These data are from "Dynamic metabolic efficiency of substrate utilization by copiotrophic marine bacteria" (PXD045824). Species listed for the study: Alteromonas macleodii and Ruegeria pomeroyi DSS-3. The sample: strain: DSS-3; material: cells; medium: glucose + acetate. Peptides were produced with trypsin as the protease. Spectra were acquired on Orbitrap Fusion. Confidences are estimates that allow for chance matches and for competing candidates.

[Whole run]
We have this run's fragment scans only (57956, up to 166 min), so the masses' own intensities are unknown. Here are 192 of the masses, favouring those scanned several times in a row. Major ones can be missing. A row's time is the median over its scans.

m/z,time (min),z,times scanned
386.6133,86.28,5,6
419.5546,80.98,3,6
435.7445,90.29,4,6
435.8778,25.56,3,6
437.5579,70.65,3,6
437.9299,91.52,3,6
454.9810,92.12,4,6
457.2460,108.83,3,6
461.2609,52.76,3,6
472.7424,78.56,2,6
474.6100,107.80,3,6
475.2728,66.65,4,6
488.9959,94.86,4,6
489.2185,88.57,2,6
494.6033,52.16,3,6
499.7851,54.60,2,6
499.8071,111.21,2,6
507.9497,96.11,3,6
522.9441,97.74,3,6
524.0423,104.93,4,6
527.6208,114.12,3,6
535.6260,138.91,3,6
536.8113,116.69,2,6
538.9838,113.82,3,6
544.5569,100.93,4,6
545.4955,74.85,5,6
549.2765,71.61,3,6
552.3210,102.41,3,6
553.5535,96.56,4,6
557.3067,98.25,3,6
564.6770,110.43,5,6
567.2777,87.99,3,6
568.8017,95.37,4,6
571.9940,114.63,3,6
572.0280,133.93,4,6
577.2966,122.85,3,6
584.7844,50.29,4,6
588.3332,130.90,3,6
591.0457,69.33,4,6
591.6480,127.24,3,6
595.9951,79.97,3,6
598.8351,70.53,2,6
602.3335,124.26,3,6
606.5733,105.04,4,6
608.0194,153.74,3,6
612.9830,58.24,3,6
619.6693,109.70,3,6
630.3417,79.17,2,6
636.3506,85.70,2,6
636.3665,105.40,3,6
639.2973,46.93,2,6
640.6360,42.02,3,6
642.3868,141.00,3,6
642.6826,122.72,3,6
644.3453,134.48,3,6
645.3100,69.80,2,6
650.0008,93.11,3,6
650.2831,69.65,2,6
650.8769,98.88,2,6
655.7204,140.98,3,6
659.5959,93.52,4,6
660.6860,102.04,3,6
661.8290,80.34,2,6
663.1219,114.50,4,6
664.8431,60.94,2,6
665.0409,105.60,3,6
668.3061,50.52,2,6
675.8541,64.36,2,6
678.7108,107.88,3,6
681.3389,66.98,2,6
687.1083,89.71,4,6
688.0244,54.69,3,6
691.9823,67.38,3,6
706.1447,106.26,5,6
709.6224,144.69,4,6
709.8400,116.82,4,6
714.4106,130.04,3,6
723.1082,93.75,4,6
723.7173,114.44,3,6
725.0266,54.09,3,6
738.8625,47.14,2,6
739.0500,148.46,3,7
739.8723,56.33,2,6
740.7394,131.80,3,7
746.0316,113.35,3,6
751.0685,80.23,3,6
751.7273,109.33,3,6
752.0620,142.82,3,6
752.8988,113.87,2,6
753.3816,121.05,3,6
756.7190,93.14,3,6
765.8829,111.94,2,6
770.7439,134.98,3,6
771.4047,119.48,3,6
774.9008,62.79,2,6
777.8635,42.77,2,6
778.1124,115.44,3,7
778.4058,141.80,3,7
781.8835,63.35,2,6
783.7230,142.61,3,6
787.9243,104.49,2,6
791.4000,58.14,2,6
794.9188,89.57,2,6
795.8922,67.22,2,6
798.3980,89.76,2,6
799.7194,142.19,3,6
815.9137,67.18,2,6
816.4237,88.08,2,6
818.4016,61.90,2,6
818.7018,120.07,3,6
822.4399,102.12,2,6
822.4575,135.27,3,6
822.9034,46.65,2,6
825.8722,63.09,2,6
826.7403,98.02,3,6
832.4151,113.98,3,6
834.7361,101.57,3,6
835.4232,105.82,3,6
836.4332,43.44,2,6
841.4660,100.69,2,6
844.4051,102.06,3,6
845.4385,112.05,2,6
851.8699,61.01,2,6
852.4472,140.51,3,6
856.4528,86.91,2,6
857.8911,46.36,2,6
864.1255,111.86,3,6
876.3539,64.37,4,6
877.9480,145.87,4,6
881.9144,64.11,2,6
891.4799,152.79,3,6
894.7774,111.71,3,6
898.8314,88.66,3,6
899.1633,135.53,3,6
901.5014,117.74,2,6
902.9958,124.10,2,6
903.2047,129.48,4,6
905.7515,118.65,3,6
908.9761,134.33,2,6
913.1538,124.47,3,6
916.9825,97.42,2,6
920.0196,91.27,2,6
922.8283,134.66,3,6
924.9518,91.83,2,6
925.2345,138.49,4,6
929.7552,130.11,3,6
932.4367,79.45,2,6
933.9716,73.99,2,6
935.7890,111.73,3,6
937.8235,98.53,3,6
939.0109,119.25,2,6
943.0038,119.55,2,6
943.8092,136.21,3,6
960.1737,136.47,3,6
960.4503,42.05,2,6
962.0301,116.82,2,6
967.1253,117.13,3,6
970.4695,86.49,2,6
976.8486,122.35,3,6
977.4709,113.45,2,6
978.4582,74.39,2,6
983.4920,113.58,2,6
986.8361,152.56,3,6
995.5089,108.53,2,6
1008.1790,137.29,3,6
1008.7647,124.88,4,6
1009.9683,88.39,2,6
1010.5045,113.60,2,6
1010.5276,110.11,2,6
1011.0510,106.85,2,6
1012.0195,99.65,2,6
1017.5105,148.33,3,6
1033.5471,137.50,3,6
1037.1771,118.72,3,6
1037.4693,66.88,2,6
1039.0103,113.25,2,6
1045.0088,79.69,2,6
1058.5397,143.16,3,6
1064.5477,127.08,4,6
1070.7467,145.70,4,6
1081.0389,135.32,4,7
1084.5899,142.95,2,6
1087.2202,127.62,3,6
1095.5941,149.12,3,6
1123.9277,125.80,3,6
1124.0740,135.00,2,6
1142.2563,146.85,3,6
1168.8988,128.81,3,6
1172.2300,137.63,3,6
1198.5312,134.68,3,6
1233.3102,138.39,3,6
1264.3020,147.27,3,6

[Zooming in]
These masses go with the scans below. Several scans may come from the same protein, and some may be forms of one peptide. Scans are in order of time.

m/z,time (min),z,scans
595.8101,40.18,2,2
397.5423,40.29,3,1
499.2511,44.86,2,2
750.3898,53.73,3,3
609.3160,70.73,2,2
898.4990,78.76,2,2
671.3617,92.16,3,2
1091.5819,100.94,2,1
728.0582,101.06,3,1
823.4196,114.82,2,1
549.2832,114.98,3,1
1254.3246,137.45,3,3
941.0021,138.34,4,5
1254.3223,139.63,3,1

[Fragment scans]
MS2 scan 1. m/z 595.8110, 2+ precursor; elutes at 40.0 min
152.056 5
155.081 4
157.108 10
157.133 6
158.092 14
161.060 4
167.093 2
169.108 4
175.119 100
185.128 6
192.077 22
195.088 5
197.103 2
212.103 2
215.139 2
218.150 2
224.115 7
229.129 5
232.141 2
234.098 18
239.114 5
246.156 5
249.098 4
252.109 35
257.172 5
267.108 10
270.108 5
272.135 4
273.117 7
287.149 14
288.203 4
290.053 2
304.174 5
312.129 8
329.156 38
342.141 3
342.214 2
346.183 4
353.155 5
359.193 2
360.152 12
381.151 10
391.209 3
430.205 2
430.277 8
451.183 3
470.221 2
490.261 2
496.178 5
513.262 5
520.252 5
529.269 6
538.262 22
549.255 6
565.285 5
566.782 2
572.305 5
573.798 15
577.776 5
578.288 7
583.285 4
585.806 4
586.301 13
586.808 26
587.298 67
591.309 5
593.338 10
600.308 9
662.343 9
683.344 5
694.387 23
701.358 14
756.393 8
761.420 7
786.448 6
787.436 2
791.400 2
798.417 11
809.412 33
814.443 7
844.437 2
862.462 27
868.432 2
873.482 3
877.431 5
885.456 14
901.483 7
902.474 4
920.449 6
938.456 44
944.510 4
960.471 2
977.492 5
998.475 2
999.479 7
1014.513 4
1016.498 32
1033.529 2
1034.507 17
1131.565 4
Ion assignments: 175.119 = y1+; 490.261 = y4+; 591.309 = y5+; 662.343 = y6+; 761.420 = y7+; 862.462 = y8+; 977.492 = y9+; 1034.507 = y10+; 329.156 = b3+; 430.205 = b4+; 529.269 = b5+; 600.308 = b6+; 701.358 = b7+; 814.443 = b8+; 901.483 = b9+; 1016.498 = b10+; 157.108 = y1-H2O+; 158.092 = y1-NH3+; 272.135 = y2-H2O+; 273.117 = y2-NH3+; 360.152 = y3-NH3+; 287.149 = y5-H2O++; 960.471 = y9-NH3+; 197.103 = b2-NH3+; 312.129 = b3-NH3+; 583.285 = b6-NH3+; 683.344 = b7-H2O+; 999.479 = b10-NH3+; 786.448 = a8+; 873.482 = a9+; 586.808 = precursor-H2O++; 587.298 = precursor-NH3++; 215.139 = internal TL
Suggested sequence: RGDTVATLSDR - firm, 99%
Further peaks fit a co-eluting peptide: FRSPNQLGNR, charge 2, m/z 594.82; its peaks: 304.174 = b2+; 346.183 = y3+; 391.209 = b3+; 798.417 = y7+; 885.456 = y8+; 1014.513 = b9+

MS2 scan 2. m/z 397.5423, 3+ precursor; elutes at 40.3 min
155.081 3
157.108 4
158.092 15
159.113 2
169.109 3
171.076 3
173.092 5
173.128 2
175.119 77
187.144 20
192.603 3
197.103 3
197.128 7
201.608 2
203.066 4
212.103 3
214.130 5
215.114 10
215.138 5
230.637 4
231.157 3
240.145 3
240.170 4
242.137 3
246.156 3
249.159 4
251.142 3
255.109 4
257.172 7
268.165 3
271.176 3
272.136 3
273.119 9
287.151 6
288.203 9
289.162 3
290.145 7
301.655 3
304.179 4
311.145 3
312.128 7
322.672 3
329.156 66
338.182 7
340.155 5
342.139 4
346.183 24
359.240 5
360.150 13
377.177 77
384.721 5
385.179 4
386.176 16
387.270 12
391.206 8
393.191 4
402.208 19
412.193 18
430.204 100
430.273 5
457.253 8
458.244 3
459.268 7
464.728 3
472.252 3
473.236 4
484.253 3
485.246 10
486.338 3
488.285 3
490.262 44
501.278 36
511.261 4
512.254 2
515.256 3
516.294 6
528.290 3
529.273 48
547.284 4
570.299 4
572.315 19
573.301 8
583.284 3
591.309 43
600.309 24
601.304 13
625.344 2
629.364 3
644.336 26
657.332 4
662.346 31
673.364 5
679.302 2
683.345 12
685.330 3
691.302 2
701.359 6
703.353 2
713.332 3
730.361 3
Same neutral mass as scan 1, in a different charge state and at about the same time. Recurring here: scan 1's b4+, b5+, b6+, b7+, y1+, y4+, y5+ and y6+.
Ion assignments: 175.119 = y1+; 290.145 = y2+; 377.177 = y3+; 490.262 = y4+; 591.309 = y5+; 662.346 = y6+; 214.130 = b2+; 329.156 = b3+; 430.204 = b4+; 529.273 = b5+; 600.309 = b6+; 701.359 = b7+; 157.108 = y1-H2O+; 158.092 = y1-NH3+; 272.136 = y2-H2O+; 273.119 = y2-NH3+; 360.150 = y3-NH3+; 472.252 = y4-H2O+; 473.236 = y4-NH3+; 573.301 = y5-H2O+; 287.151 = y5-H2O++; 644.336 = y6-H2O+; 322.672 = y6-H2O++; 197.103 = b2-NH3+; 311.145 = b3-H2O+; 312.128 = b3-NH3+; 412.193 = b4-H2O+; 511.261 = b5-H2O+; 583.284 = b6-NH3+; 683.345 = b7-H2O+; 402.208 = a4+; 501.278 = a5+; 572.315 = a6+; 673.364 = a7+; 155.081 = internal AT-H2O; 173.092 = internal AT; 187.144 = internal TL-CO; 197.128 = internal TL-H2O; 203.066 = internal SD; 215.138 = internal TL
Suggested sequence: RGDTVATLSDR - firm, 99%
Further peaks fit a co-eluting peptide: FRSPNQLGNR, charge 3, m/z 396.88; its peaks: 289.162 = y2+; 304.179 = b2+; 346.183 = y3+; 391.206 = b3+; 459.268 = y4+; 730.361 = b6+

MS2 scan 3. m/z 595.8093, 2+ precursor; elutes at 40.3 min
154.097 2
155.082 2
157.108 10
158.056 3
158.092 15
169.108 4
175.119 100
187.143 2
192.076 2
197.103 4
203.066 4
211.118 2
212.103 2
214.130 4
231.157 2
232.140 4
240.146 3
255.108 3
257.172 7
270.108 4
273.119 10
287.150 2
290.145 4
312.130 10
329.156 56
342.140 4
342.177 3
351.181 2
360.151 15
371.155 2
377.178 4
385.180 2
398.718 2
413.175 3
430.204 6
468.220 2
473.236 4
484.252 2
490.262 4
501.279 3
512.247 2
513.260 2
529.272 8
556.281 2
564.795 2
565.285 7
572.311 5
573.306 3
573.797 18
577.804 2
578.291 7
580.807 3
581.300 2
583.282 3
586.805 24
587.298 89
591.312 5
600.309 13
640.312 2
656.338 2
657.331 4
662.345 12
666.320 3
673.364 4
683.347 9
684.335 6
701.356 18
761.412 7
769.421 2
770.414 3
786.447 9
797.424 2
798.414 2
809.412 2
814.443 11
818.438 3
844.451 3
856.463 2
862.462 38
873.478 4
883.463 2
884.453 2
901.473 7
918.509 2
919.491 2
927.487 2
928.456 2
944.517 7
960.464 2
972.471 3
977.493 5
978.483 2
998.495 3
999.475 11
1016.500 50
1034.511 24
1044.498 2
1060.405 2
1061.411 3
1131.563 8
Same neutral mass as scan 2, in a different charge state and at about the same time. Shared peaks include that scan's b6+, b7+, y1+, y2+, y3+, y4+, y5+ and y6+.
Ion assignments: 175.119 = y1+; 290.145 = y2+; 377.178 = y3+; 490.262 = y4+; 591.312 = y5+; 662.345 = y6+; 761.412 = y7+; 862.462 = y8+; 977.493 = y9+; 1034.511 = y10+; 214.130 = b2+; 329.156 = b3+; 430.204 = b4+; 529.272 = b5+; 600.309 = b6+; 701.356 = b7+; 351.181 = b7++; 814.443 = b8+; 901.473 = b9+; 1016.500 = b10+; 157.108 = y1-H2O+; 158.092 = y1-NH3+; 273.119 = y2-NH3+; 360.151 = y3-NH3+; 473.236 = y4-NH3+; 287.150 = y5-H2O++; 844.451 = y8-H2O+; 960.464 = y9-NH3+; 197.103 = b2-NH3+; 312.130 = b3-NH3+; 413.175 = b4-NH3+; 512.247 = b5-NH3+; 583.282 = b6-NH3+; 683.347 = b7-H2O+; 684.335 = b7-NH3+; 342.177 = b7-H2O++; 398.718 = b8-H2O++; 883.463 = b9-H2O+; 884.453 = b9-NH3+; 998.495 = b10-H2O+; 999.475 = b10-NH3+; 501.279 = a5+; 572.311 = a6+; 673.364 = a7+; 786.447 = a8+; 873.478 = a9+; 586.805 = precursor-H2O++; 587.298 = precursor-NH3++; 203.066 = internal SD
Suggested sequence: RGDTVATLSDR - firm, 99%

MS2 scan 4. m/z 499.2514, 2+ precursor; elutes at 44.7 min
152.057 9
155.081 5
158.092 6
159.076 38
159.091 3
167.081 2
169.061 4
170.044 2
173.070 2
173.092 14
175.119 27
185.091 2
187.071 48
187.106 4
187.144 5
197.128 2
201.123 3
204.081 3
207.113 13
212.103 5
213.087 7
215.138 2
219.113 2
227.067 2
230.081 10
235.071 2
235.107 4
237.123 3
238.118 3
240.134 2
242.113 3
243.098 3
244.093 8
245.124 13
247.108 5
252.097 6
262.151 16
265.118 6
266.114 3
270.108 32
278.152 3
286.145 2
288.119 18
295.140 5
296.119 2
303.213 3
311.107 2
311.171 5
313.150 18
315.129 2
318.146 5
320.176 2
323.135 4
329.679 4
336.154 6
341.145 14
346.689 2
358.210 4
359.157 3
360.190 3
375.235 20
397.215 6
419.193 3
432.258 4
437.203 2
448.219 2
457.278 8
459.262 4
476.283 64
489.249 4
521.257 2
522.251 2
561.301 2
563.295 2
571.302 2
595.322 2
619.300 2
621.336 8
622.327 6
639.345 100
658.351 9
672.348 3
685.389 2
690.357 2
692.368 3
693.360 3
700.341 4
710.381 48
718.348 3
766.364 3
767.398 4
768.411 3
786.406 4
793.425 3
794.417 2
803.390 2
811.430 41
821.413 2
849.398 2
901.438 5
Ion assignments: 175.119 = y1+; 262.151 = y2+; 375.235 = y3+; 476.283 = y4+; 639.345 = y5+; 320.176 = y5++; 710.381 = y6+; 811.430 = y7+; 187.071 = b2+; 288.119 = b3+; 359.157 = b4+; 158.092 = y1-NH3+; 245.124 = y2-NH3+; 358.210 = y3-NH3+; 621.336 = y5-H2O+; 311.171 = y5-H2O++; 692.368 = y6-H2O+; 693.360 = y6-NH3+; 346.689 = y6-H2O++; 793.425 = y7-H2O+; 397.215 = y7-H2O++; 169.061 = b2-H2O+; 270.108 = b3-H2O+; 341.145 = b4-H2O+; 159.076 = a2+; 155.081 = internal TA-H2O; 173.092 = internal TA; 187.144 = internal TI-CO; 197.128 = internal TI-H2O; 201.123 = internal IS; 207.113 = internal AY-CO; 215.138 = internal TI; 235.107 = internal AY; 237.123 = internal YT-CO; 247.108 = internal YT-H2O; 265.118 = internal YT; 318.146 = internal TAY-H2O; 336.154 = internal TAY; 437.203 = internal TAYT
Suggested sequence: GETAYTISR - firm, 99%

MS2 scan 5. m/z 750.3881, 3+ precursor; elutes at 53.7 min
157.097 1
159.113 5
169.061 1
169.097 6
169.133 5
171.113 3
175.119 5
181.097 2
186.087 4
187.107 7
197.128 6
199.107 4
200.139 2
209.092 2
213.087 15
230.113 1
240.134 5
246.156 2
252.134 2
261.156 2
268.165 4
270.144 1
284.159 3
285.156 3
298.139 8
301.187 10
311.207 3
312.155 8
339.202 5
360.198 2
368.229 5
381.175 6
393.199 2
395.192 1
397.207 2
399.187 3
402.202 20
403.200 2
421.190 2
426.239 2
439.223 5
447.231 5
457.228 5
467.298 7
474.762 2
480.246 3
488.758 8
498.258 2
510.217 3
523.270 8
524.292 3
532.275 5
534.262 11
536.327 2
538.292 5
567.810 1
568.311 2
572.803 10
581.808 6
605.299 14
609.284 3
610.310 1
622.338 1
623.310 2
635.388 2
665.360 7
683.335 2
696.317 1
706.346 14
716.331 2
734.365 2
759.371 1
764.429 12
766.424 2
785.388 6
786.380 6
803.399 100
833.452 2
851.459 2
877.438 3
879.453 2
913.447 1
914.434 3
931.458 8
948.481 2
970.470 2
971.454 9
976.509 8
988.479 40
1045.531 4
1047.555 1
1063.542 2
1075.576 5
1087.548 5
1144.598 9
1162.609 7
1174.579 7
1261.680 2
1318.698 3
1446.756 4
Ion assignments: 175.119 = y1+; 246.156 = y2+; 360.198 = y3+; 447.231 = y4+; 534.262 = y5+; 605.299 = y6+; 706.346 = y7+; 803.399 = y8+; 402.202 = y8++; 931.458 = y9+; 988.479 = y10+; 1087.548 = y11+; 1174.579 = y12+; 197.128 = b2+; 268.165 = b3+; 339.202 = b4+; 467.298 = b5+; 635.388 = b7+; 764.429 = b8+; 976.509 = b10+; 488.758 = b10++; 1075.576 = b11+; 538.292 = b11++; 1162.609 = b12+; 581.808 = b12++; 1261.680 = b13+; 1318.698 = b14+; 1446.756 = b15+; 785.388 = y8-H2O+; 786.380 = y8-NH3+; 393.199 = y8-H2O++; 913.447 = y9-H2O+; 914.434 = y9-NH3+; 457.228 = y9-H2O++; 970.470 = y10-H2O+; 971.454 = y10-NH3+; 734.365 = y15-H2O++; 480.246 = b10-NH3++; 1144.598 = b12-H2O+; 572.803 = b12-H2O++; 622.338 = b13-H2O++; 169.133 = a2+; 311.207 = a4+; 157.097 = internal VG; 159.113 = internal VS-CO; 169.097 = internal PA; 171.113 = internal PT-CO; 181.097 = internal PT-H2O; 186.087 = internal GQ; 187.107 = internal VS; 199.107 = internal PT; 200.139 = internal AK; 213.087 = internal PD; 240.134 = internal PAA; 252.134 = internal PTA-H2O; 270.144 = internal PTA; 285.156 = internal VGQ; 298.139 = internal PAE; 312.155 = internal PDV; 368.229 = internal PAAK; 395.192 = internal PAEP; 399.187 = internal PDVS; 498.258 = internal PDVSV; 510.217 = internal PAEPD; 609.284 = internal PAEPDV
Suggested sequence: VPAAKPAEPDVSVGQPTASSNAR - firm, 99%

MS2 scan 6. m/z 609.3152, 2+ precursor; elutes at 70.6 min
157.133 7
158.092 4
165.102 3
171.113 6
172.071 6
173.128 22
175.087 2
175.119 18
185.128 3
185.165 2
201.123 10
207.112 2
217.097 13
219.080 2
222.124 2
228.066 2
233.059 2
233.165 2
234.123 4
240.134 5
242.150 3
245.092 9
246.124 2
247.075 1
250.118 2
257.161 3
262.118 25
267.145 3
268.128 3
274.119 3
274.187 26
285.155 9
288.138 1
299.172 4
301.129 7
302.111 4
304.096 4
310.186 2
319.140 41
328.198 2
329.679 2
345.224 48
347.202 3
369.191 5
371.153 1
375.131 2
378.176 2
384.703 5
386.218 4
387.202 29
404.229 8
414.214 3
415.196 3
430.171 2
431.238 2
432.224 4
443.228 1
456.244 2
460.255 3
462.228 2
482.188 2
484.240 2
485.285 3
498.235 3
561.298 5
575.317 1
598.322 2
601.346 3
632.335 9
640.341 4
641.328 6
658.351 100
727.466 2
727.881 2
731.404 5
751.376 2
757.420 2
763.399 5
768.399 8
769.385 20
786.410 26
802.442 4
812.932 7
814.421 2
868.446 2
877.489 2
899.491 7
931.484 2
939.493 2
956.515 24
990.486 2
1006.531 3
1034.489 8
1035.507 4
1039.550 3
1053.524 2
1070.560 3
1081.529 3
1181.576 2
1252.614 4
Ion assignments: 175.119 = y1+; 345.224 = y3+; 460.255 = y4+; 561.298 = y5+; 658.351 = y6+; 329.679 = y6++; 786.410 = y7+; 899.491 = y8+; 956.515 = y9+; 1070.560 = y10+; 262.118 = b2+; 319.140 = b3+; 432.224 = b4+; 158.092 = y1-NH3+; 328.198 = y3-NH3+; 443.228 = y4-NH3+; 640.341 = y6-H2O+; 641.328 = y6-NH3+; 768.399 = y7-H2O+; 769.385 = y7-NH3+; 384.703 = y7-H2O++; 939.493 = y9-NH3+; 1053.524 = y10-NH3+; 245.092 = b2-NH3+; 301.129 = b3-H2O+; 302.111 = b3-NH3+; 414.214 = b4-H2O+; 415.196 = b4-NH3+; 234.123 = a2+; 404.229 = a4+; 171.113 = internal GL; 172.071 = internal NG; 242.150 = internal LQ; 285.155 = internal NGL; 299.172 = internal GLQ; 371.153 = internal PTDG; 484.240 = internal PTDGL
Suggested sequence: FNGLQPTDGLR - firm, 99%

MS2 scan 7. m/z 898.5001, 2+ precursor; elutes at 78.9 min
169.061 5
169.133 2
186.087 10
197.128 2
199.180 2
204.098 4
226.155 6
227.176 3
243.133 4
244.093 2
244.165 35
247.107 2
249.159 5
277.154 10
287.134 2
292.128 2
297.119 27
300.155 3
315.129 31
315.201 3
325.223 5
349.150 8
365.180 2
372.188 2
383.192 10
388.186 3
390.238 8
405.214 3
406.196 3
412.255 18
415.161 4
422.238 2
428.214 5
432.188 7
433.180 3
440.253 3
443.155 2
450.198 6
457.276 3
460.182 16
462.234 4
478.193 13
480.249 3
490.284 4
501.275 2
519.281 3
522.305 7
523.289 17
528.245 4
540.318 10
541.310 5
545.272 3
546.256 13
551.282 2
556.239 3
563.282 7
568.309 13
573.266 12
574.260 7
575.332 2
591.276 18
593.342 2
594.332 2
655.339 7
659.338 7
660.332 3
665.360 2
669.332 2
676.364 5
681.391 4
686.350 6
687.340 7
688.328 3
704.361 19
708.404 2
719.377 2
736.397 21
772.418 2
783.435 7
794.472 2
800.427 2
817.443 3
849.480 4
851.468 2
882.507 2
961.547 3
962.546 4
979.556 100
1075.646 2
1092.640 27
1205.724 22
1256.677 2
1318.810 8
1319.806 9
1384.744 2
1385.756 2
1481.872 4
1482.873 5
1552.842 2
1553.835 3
Ion assignments: 244.165 = y2+; 315.201 = y3+; 412.255 = y4+; 540.318 = y5+; 655.339 = y6+; 783.435 = y7+; 882.507 = y8+; 979.556 = y9+; 490.284 = y9++; 1092.640 = y10+; 1205.724 = y11+; 1318.810 = y12+; 1481.872 = y13+; 315.129 = b3+; 478.193 = b4+; 591.276 = b5+; 704.361 = b6+; 817.443 = b7+; 1256.677 = b11+; 1384.744 = b12+; 1552.842 = b14+; 226.155 = y2-H2O+; 523.289 = y5-NH3+; 961.547 = y9-H2O+; 169.061 = b2-H2O+; 297.119 = b3-H2O+; 460.182 = b4-H2O+; 573.266 = b5-H2O+; 686.350 = b6-H2O+; 687.340 = b6-NH3+; 287.134 = a3+; 450.198 = a4+; 563.282 = a5+; 676.364 = a6+; 169.133 = internal PV-CO; 186.087 = internal GQ; 197.128 = internal PV; 199.180 = internal LL-CO; 227.176 = internal LL; 244.093 = internal DQ; 249.159 = internal YL-CO; 277.154 = internal YL; 292.128 = internal QY; 325.223 = internal PVK; 349.150 = internal GQY; 372.188 = internal KDQ; 390.238 = internal YLL; 405.214 = internal QYL; 440.253 = internal PVKD; 462.234 = internal GQYL; 568.309 = internal PVKDQ; 665.360 = internal PVKDQP; 1319.806 = y12+ 13C; 1385.756 = b12+ 13C; 1482.873 = y13+ 13C; 1553.835 = b14+ 13C
Suggested sequence: EGQYLLIPVKDQPAPK - firm, 99%

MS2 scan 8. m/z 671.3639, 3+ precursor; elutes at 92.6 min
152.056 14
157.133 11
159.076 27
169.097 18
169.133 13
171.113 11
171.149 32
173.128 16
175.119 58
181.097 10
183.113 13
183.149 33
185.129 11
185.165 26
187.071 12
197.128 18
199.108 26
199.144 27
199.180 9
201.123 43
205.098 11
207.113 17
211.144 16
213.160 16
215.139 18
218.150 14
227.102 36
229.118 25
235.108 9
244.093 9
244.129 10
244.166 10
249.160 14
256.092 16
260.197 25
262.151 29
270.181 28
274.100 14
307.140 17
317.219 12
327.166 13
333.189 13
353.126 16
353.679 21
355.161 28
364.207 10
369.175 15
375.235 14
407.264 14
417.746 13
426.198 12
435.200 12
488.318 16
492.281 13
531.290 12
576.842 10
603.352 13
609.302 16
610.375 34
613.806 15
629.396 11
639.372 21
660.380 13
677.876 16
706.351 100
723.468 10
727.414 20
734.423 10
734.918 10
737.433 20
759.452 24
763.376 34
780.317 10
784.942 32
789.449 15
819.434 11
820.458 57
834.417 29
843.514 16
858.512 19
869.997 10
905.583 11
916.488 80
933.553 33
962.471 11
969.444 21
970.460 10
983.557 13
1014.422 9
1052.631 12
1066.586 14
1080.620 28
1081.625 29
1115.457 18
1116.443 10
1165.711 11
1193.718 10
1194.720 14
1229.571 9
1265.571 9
Ion assignments: 175.119 = y1+; 531.290 = y5+; 727.414 = y7+; 364.207 = y7++; 576.842 = y11++; 677.876 = y13++; 734.423 = y14++; 784.942 = y15++; 820.458 = y16++; 869.997 = y17++; 274.100 = b3+; 834.417 = b17++; 256.092 = b3-H2O+; 355.161 = b4-H2O+; 426.198 = b5-H2O+
Suggested sequence: GDTVATLSDRVGLPVGEVAR - firm, 99%

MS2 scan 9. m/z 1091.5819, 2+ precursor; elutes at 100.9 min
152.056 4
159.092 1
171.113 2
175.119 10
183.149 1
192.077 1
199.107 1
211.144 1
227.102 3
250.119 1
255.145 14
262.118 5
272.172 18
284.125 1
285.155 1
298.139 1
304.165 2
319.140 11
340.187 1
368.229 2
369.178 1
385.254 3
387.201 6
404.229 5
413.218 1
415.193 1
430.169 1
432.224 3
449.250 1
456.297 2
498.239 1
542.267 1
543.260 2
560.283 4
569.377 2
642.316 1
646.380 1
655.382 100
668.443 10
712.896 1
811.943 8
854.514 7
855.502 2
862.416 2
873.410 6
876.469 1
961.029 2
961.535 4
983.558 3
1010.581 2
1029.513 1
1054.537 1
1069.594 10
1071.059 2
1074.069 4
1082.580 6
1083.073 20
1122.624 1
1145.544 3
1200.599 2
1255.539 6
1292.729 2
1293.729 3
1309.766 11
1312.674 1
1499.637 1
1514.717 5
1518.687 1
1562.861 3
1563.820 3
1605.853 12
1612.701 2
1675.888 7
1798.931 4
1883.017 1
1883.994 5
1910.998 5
Against scan 6, this peptide measures about 964.53 Da heavier. The peaks in common include scan 6's b2+, b3+, b4+ and y1+. Shifted by that mass, divided by the ion's charge: scan 6's y3+ to 1309.766 (y12+ here), y6++ to 811.943 (y15++ here).
Ion assignments: 175.119 = y1+; 272.172 = y2+; 385.254 = y3+; 456.297 = y4+; 569.377 = y5+; 668.443 = y6+; 854.514 = y8+; 983.558 = y9+; 1309.766 = y12+; 655.382 = y12++; 712.896 = y13++; 811.943 = y15++; 961.029 = y18++; 262.118 = b2+; 319.140 = b3+; 432.224 = b4+; 560.283 = b5+; 873.410 = b8+; 1514.717 = b14+; 1910.998 = b18+; 255.145 = y2-NH3+; 368.229 = y3-NH3+; 1122.624 = y10-NH3+; 1292.729 = y12-NH3+; 646.380 = y12-H2O++; 1605.853 = y15-NH3+; 415.193 = b4-NH3+; 542.267 = b5-H2O+; 543.260 = b5-NH3+; 404.229 = a4+; 1082.580 = precursor-H2O++; 1083.073 = precursor-NH3++; 171.113 = internal GL; 183.149 = internal LP-CO; 199.107 = internal PT; 211.144 = internal LP; 285.155 = internal NGL
Suggested sequence: FNGLQPTDGLREGEVLALPR - firm, 99%

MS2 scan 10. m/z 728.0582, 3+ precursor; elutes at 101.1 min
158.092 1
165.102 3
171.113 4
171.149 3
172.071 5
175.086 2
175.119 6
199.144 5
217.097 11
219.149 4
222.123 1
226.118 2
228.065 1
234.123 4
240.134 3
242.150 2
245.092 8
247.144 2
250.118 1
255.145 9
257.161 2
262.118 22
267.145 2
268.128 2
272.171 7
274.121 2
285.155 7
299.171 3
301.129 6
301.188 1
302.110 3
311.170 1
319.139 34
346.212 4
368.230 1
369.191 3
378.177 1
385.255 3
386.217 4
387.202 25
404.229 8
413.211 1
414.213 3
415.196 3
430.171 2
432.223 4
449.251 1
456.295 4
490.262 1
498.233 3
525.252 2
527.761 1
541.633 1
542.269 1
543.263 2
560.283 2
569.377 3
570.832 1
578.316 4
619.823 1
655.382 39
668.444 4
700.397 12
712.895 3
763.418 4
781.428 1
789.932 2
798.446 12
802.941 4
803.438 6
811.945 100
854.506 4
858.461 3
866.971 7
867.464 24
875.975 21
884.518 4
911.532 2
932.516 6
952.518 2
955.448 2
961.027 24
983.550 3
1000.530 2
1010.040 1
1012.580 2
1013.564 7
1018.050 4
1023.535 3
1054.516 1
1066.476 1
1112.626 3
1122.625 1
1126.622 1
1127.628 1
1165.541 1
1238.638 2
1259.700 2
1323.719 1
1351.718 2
The same neutral mass as scan 9, at another charge and at about the same time. The peaks in common include scan 9's y5+, y6+, y8+, y9+, y12++, y13++, y15++ and y18++.
Ion assignments: 175.119 = y1+; 272.171 = y2+; 385.255 = y3+; 456.295 = y4+; 569.377 = y5+; 668.444 = y6+; 854.506 = y8+; 983.550 = y9+; 655.382 = y12++; 712.895 = y13++; 763.418 = y14++; 811.945 = y15++; 875.975 = y16++; 932.516 = y17++; 961.027 = y18++; 1018.050 = y19++; 262.118 = b2+; 319.139 = b3+; 432.223 = b4+; 560.283 = b5+; 158.092 = y1-NH3+; 255.145 = y2-NH3+; 368.230 = y3-NH3+; 1122.625 = y10-NH3+; 802.941 = y15-H2O++; 803.438 = y15-NH3++; 866.971 = y16-H2O++; 867.464 = y16-NH3++; 952.518 = y18-NH3++; 245.092 = b2-NH3+; 301.129 = b3-H2O+; 302.110 = b3-NH3+; 414.213 = b4-H2O+; 415.196 = b4-NH3+; 542.269 = b5-H2O+; 234.123 = a2+; 404.229 = a4+; 171.113 = internal GL; 172.071 = internal NG; 226.118 = internal QP; 242.150 = internal LQ; 285.155 = internal NGL; 299.171 = internal GLQ; 413.211 = internal NGLQ
Suggested sequence: FNGLQPTDGLREGEVLALPR - firm, 99%

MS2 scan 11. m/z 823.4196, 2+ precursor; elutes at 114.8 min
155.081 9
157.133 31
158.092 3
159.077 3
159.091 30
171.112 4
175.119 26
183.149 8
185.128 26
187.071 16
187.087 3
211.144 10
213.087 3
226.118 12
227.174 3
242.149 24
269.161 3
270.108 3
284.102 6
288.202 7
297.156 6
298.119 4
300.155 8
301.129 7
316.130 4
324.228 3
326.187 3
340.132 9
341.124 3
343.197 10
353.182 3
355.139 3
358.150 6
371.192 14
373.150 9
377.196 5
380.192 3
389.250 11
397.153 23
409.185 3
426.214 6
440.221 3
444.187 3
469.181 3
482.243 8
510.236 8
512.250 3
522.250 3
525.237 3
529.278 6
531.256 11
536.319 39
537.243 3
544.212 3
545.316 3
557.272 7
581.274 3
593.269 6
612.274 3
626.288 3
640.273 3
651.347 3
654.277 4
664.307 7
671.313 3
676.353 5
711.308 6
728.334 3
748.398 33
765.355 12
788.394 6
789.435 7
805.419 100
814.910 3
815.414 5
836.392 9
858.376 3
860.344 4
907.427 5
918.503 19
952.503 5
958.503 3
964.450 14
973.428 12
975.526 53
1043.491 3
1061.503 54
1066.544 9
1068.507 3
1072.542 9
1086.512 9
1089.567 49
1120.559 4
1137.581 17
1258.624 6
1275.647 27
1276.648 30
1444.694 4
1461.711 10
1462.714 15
Ion assignments: 175.119 = y1+; 288.202 = y2+; 389.250 = y3+; 536.319 = y4+; 651.347 = y5+; 748.398 = y6+; 805.419 = y7+; 918.503 = y8+; 975.526 = y9+; 1089.567 = y10+; 1275.647 = y11+; 1461.711 = y13+; 185.128 = b2+; 242.149 = b3+; 371.192 = b4+; 557.272 = b5+; 671.313 = b6+; 728.334 = b7+; 158.092 = y1-NH3+; 788.394 = y7-NH3+; 958.503 = y9-NH3+; 1072.542 = y10-NH3+; 1258.624 = y11-NH3+; 1444.694 = y13-NH3+; 353.182 = b4-H2O+; 711.308 = b7-NH3+; 157.133 = a2+; 343.197 = a4+; 814.910 = precursor-NH3++; 155.081 = internal GP; 159.077 = internal GE-CO; 171.112 = internal LG; 187.071 = internal GE; 213.087 = internal PD; 270.108 = internal GPD; 298.119 = internal EW-H2O; 300.155 = internal LGE; 301.129 = internal WN; 316.130 = internal EW; 355.139 = internal GEW-H2O; 358.150 = internal WNG; 373.150 = internal GEW; 159.091 = immonium W; 815.414 = precursor-NH3++ 13C; 1276.648 = y11+ 13C; 1462.714 = y13+ 13C
Suggested sequence: ALGEWNGLGPDFTIR - firm, 99%
Further peaks fit a co-eluting peptide: LLAAC(cam)EEEGLPLLPGAATASEAMR, charge 3, m/z 824.08; its peaks: 227.174 = b2+; 377.196 = y3+; 529.278 = b5+; 593.269 = y5+; 664.307 = y6+; 765.355 = y7+; 836.392 = y8+; 907.427 = y9+; 964.450 = y10+; 973.428 = b9+; 1061.503 = y11+; 1086.512 = b10+

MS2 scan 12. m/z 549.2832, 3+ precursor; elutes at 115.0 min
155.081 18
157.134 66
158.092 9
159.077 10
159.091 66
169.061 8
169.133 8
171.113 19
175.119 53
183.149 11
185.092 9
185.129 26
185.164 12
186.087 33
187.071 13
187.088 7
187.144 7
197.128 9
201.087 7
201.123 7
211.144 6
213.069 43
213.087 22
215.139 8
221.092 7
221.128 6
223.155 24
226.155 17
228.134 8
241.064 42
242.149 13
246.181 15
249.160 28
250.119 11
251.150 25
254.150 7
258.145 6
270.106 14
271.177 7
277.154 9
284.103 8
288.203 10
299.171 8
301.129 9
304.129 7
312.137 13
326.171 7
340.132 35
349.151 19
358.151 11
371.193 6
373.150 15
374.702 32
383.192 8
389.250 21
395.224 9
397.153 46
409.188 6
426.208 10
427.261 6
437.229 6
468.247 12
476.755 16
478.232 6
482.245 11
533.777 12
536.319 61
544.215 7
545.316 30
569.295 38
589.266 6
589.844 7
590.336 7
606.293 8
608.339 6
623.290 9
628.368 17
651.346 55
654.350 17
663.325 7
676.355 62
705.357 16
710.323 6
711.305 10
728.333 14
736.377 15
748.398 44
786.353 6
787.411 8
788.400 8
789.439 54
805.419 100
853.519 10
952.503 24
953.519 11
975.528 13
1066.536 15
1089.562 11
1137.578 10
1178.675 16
Same neutral mass as scan 11, at another charge and at about the same time. Recurring here: that scan's y2+, y3+, y4+, y5+, y6+, y7+, y9+ and y10+.
Ion assignments: 175.119 = y1+; 288.203 = y2+; 389.250 = y3+; 536.319 = y4+; 651.346 = y5+; 748.398 = y6+; 374.702 = y6++; 805.419 = y7+; 975.528 = y9+; 1089.562 = y10+; 185.129 = b2+; 242.149 = b3+; 371.193 = b4+; 728.333 = b7+; 158.092 = y1-NH3+; 271.177 = y2-NH3+; 787.411 = y7-H2O+; 788.400 = y7-NH3+; 710.323 = b7-H2O+; 711.305 = b7-NH3+; 157.134 = a2+; 228.134 = internal GLG; 270.106 = internal GPD; 358.151 = internal WNG; 373.150 = internal GEW; 383.192 = internal LGPD; 159.091 = immonium W
Suggested sequence: ALGEWNGLGPDFTIR - firm, 99%

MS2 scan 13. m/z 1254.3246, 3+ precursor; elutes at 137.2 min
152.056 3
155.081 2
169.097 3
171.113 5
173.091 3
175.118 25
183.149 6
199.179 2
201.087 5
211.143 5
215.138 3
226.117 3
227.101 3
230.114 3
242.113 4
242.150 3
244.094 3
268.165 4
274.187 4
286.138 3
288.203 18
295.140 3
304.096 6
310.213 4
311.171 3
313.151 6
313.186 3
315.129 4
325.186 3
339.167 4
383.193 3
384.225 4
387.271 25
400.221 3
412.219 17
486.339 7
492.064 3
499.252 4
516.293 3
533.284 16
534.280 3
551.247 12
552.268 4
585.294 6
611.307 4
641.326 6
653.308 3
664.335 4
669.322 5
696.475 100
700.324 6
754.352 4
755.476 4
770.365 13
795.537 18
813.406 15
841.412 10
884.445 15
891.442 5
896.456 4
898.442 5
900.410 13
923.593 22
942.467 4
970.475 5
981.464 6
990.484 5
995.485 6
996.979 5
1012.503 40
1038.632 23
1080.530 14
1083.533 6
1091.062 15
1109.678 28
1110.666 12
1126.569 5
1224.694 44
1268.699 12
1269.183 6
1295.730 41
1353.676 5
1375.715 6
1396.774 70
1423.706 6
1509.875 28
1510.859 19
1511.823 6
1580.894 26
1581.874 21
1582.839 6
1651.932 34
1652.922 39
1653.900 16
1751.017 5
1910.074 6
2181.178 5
Ion assignments: 175.118 = y1+; 288.203 = y2+; 387.271 = y3+; 486.339 = y4+; 696.475 = y6+; 795.537 = y7+; 923.593 = y8+; 1038.632 = y9+; 1109.678 = y10+; 1224.694 = y11+; 1295.730 = y12+; 1396.774 = y13+; 1509.875 = y14+; 1580.894 = y15+; 1651.932 = y16+; 1751.017 = y17+; 585.294 = b6+; 700.324 = b7+; 813.406 = b8+; 884.445 = b9+; 1012.503 = b11+; 1423.706 = b16+; 891.442 = b20++; 1126.569 = b26++; 169.097 = b2-NH3+; 995.485 = b11-NH3+; 996.979 = b23-H2O++; 1353.676 = b31-NH3++; 155.081 = internal PG; 171.113 = internal GI; 173.091 = internal TA; 183.149 = internal PI-CO; 201.087 = internal AE; 211.143 = internal PI; 215.138 = internal IT; 226.117 = internal GAP; 230.114 = internal SAA; 242.113 = internal PGS; 242.150 = internal IAG; 244.094 = internal DQ; 286.138 = internal DGI; 310.213 = internal VPI; 313.151 = internal APGS; 313.186 = internal IAGA; 315.129 = internal ADQ; 325.186 = internal QVP; 412.219 = internal PGSAV; 499.252 = internal PGSAVS; 1652.922 = y16+ 13C
Suggested sequence: GKNDGIDIAGAPGSAVSAAEAGTVAAITADADQVPIVVIR - firm, 99%

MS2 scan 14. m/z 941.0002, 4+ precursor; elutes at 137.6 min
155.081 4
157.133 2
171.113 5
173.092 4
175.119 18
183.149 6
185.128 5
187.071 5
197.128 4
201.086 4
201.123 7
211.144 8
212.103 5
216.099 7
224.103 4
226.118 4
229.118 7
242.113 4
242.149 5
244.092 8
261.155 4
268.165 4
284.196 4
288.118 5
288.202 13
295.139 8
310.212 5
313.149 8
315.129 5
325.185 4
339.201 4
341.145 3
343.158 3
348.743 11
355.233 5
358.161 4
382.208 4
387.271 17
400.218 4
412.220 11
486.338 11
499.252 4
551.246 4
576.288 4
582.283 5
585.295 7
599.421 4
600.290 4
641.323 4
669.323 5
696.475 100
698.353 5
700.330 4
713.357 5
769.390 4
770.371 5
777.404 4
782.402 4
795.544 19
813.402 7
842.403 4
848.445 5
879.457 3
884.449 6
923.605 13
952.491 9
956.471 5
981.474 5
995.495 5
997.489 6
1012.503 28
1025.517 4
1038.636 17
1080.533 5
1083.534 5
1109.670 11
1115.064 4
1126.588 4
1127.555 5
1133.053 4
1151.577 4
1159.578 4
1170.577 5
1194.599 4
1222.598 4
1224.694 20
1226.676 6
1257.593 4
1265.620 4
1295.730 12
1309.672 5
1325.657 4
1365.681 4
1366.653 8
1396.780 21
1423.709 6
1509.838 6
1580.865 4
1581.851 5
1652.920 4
The same neutral mass as scan 13, at another charge and at about the same time. Shared peaks include scan 13's y6+, y7+, y8+, y9+, y10+, y11+, y12+ and y13+.
Ion assignments: 175.119 = y1+; 288.202 = y2+; 387.271 = y3+; 486.338 = y4+; 599.421 = y5+; 696.475 = y6+; 348.743 = y6++; 795.544 = y7+; 923.605 = y8+; 1038.636 = y9+; 1109.670 = y10+; 1224.694 = y11+; 1295.730 = y12+; 1396.780 = y13+; 1509.838 = y14+; 585.295 = b6+; 700.330 = b7+; 813.402 = b8+; 884.449 = b9+; 1012.503 = b11+; 1423.709 = b16+; 995.495 = b11-NH3+; 782.402 = b18-H2O++; 997.489 = b23-NH3++; 155.081 = internal PG; 157.133 = internal IA-CO; 171.113 = internal GI; 173.092 = internal TA; 183.149 = internal PI-CO; 185.128 = internal IA; 187.071 = internal AD; 197.128 = internal VP; 201.086 = internal AE; 201.123 = internal TV; 211.144 = internal PI; 216.099 = internal GSA; 224.103 = internal PGS-H2O; 226.118 = internal GAP; 229.118 = internal ID; 242.113 = internal PGS; 242.149 = internal IAG; 244.092 = internal DQ; 288.118 = internal TAD; 310.212 = internal VPI; 313.149 = internal APGS; 315.129 = internal ADQ; 325.185 = internal QVP; 355.233 = internal VAAI; 412.220 = internal PGSAV; 499.252 = internal PGSAVS
Suggested sequence: GKNDGIDIAGAPGSAVSAAEAGTVAAITADADQVPIVVIR - firm, 99%

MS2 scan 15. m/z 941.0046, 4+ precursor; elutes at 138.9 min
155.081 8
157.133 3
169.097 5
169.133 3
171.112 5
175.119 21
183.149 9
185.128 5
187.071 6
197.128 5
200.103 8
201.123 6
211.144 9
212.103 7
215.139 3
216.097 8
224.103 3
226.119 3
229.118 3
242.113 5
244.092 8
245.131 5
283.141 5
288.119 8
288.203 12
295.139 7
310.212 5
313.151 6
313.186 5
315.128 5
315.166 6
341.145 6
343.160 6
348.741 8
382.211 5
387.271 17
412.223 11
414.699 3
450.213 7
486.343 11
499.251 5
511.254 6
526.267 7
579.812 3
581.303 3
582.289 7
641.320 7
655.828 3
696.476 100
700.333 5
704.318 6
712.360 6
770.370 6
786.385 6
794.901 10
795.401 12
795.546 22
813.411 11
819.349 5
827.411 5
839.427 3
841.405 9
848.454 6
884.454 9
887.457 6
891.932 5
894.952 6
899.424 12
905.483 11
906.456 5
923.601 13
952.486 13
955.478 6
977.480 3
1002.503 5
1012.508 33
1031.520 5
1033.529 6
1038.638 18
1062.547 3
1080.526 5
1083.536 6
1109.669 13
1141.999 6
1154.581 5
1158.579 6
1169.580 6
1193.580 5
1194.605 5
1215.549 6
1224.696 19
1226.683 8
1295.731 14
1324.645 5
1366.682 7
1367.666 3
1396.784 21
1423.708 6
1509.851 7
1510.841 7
Same precursor as scan 14. Recurring here: that scan's y7+, y8+, y9+, y10+, y11+, y12+, y13+ and y14+.
Ion assignments: 175.119 = y1+; 288.203 = y2+; 387.271 = y3+; 486.343 = y4+; 696.476 = y6+; 348.741 = y6++; 795.546 = y7+; 923.601 = y8+; 1038.638 = y9+; 1109.669 = y10+; 1224.696 = y11+; 1295.731 = y12+; 1396.784 = y13+; 1509.851 = y14+; 700.333 = b7+; 813.411 = b8+; 884.454 = b9+; 1012.508 = b11+; 1324.645 = b15+; 1423.708 = b16+; 712.360 = b16++; 955.478 = b22++; 169.097 = b2-NH3+; 283.141 = b3-NH3+; 795.401 = b8-H2O+; 155.081 = internal PG; 157.133 = internal IA-CO; 169.133 = internal VP-CO; 171.112 = internal GI; 183.149 = internal PI-CO; 185.128 = internal IA; 187.071 = internal AD; 197.128 = internal VP; 200.103 = internal AGA; 201.123 = internal TV; 211.144 = internal PI; 215.139 = internal IT; 216.097 = internal GSA; 224.103 = internal PGS-H2O; 226.119 = internal GAP; 229.118 = internal ID; 242.113 = internal PGS; 244.092 = internal DQ; 288.119 = internal TAD; 310.212 = internal VPI; 313.151 = internal APGS; 313.186 = internal IAGA; 315.128 = internal ADQ; 315.166 = internal GSAV; 343.160 = internal DQV; 499.251 = internal PGSAVS
Suggested sequence: GKNDGIDIAGAPGSAVSAAEAGTVAAITADADQVPIVVIR - good, 90%

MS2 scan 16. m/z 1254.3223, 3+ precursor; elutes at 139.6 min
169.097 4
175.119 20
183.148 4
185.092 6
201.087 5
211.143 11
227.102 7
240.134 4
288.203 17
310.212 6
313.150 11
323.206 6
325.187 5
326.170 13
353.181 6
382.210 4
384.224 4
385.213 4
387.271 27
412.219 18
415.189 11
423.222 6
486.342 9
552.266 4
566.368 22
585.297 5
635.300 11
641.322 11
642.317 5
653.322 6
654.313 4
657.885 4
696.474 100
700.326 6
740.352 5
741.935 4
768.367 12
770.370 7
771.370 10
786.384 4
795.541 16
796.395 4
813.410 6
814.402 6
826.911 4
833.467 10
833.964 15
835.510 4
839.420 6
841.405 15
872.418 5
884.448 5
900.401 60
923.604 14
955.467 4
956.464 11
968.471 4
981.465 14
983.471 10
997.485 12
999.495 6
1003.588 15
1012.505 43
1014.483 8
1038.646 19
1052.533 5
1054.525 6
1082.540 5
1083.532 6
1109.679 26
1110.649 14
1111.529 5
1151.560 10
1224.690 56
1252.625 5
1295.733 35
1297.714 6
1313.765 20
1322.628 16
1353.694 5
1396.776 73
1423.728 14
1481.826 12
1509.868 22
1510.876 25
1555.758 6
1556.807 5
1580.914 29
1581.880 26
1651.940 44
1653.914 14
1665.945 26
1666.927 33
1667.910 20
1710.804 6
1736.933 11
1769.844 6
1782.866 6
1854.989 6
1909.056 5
The same precursor as scan 13, but 2 min later. The peaks in common include scan 13's y9+, y10+, y11+, y12+, y13+, y14+, y15+ and y16+.
Ion assignments: 175.119 = y1+; 288.203 = y2+; 387.271 = y3+; 486.342 = y4+; 696.474 = y6+; 795.541 = y7+; 923.604 = y8+; 1038.646 = y9+; 1109.679 = y10+; 1224.690 = y11+; 1295.733 = y12+; 1396.776 = y13+; 1509.868 = y14+; 1580.914 = y15+; 1651.940 = y16+; 1909.056 = y19+; 415.189 = b4+; 585.297 = b6+; 700.326 = b7+; 813.410 = b8+; 884.448 = b9+; 1012.505 = b11+; 1423.728 = b16+; 826.911 = b19++; 955.467 = b22++; 169.097 = b2-NH3+; 796.395 = b8-NH3+; 654.313 = b15-NH3++; 997.485 = b23-NH3++; 1082.540 = b25-NH3++; 183.148 = internal PI-CO; 201.087 = internal AE; 211.143 = internal PI; 310.212 = internal VPI; 313.150 = internal APGS; 325.187 = internal QVP; 412.219 = internal PGSAV; 1510.876 = y14+ 13C
Suggested sequence: GKNDGIDIAGAPGSAVSAAEAGTVAAITADADQVPIVVIR - firm, 99%

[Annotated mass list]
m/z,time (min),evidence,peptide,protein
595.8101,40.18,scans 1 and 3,RGDTVATLSDR,LysM domain/M23/M37 peptidase (Q5LQ10)
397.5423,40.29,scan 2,RGDTVATLSDR,LysM domain/M23/M37 peptidase (Q5LQ10)
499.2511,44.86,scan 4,GETAYTISR,LysM domain/M23/M37 peptidase (Q5LQ10)
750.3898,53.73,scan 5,VPAAKPAEPDVSVGQPTASSNAR,LysM domain/M23/M37 peptidase (Q5LQ10)
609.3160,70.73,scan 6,FNGLQPTDGLR,LysM domain/M23/M37 peptidase (Q5LQ10)
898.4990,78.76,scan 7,EGQYLLIPVKDQPAPK,LysM domain/M23/M37 peptidase (Q5LQ10)
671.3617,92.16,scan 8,GDTVATLSDRVGLPVGEVAR,LysM domain/M23/M37 peptidase (Q5LQ10)
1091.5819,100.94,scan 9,FNGLQPTDGLREGEVLALPR,LysM domain/M23/M37 peptidase (Q5LQ10)
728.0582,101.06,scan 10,FNGLQPTDGLREGEVLALPR,LysM domain/M23/M37 peptidase (Q5LQ10)
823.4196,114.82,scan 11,ALGEWNGLGPDFTIR,LysM domain/M23/M37 peptidase (Q5LQ10)
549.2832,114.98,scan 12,ALGEWNGLGPDFTIR,LysM domain/M23/M37 peptidase (Q5LQ10)
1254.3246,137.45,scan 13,GKNDGIDIAGAPGSAVSAAEAGTVAAITADADQVPIVVIR,LysM domain/M23/M37 peptidase (Q5LQ10)
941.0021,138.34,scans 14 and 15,GKNDGIDIAGAPGSAVSAAEAGTVAAITADADQVPIVVIR,LysM domain/M23/M37 peptidase (Q5LQ10)
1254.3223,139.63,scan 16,GKNDGIDIAGAPGSAVSAAEAGTVAAITADADQVPIVVIR,LysM domain/M23/M37 peptidase (Q5LQ10)

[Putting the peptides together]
- Scans 1, 2, 3, 4, 5, 6, 7, 8, 9, 10, 11, 12, 13, 14, 15 and 16: 9 peptides of LysM domain/M23/M37 peptidase (SPO2686, Q5LQ10). These scans cover residues 74-114, 176-184, 192-222, 261-283 and 299-338 of its 396 residues.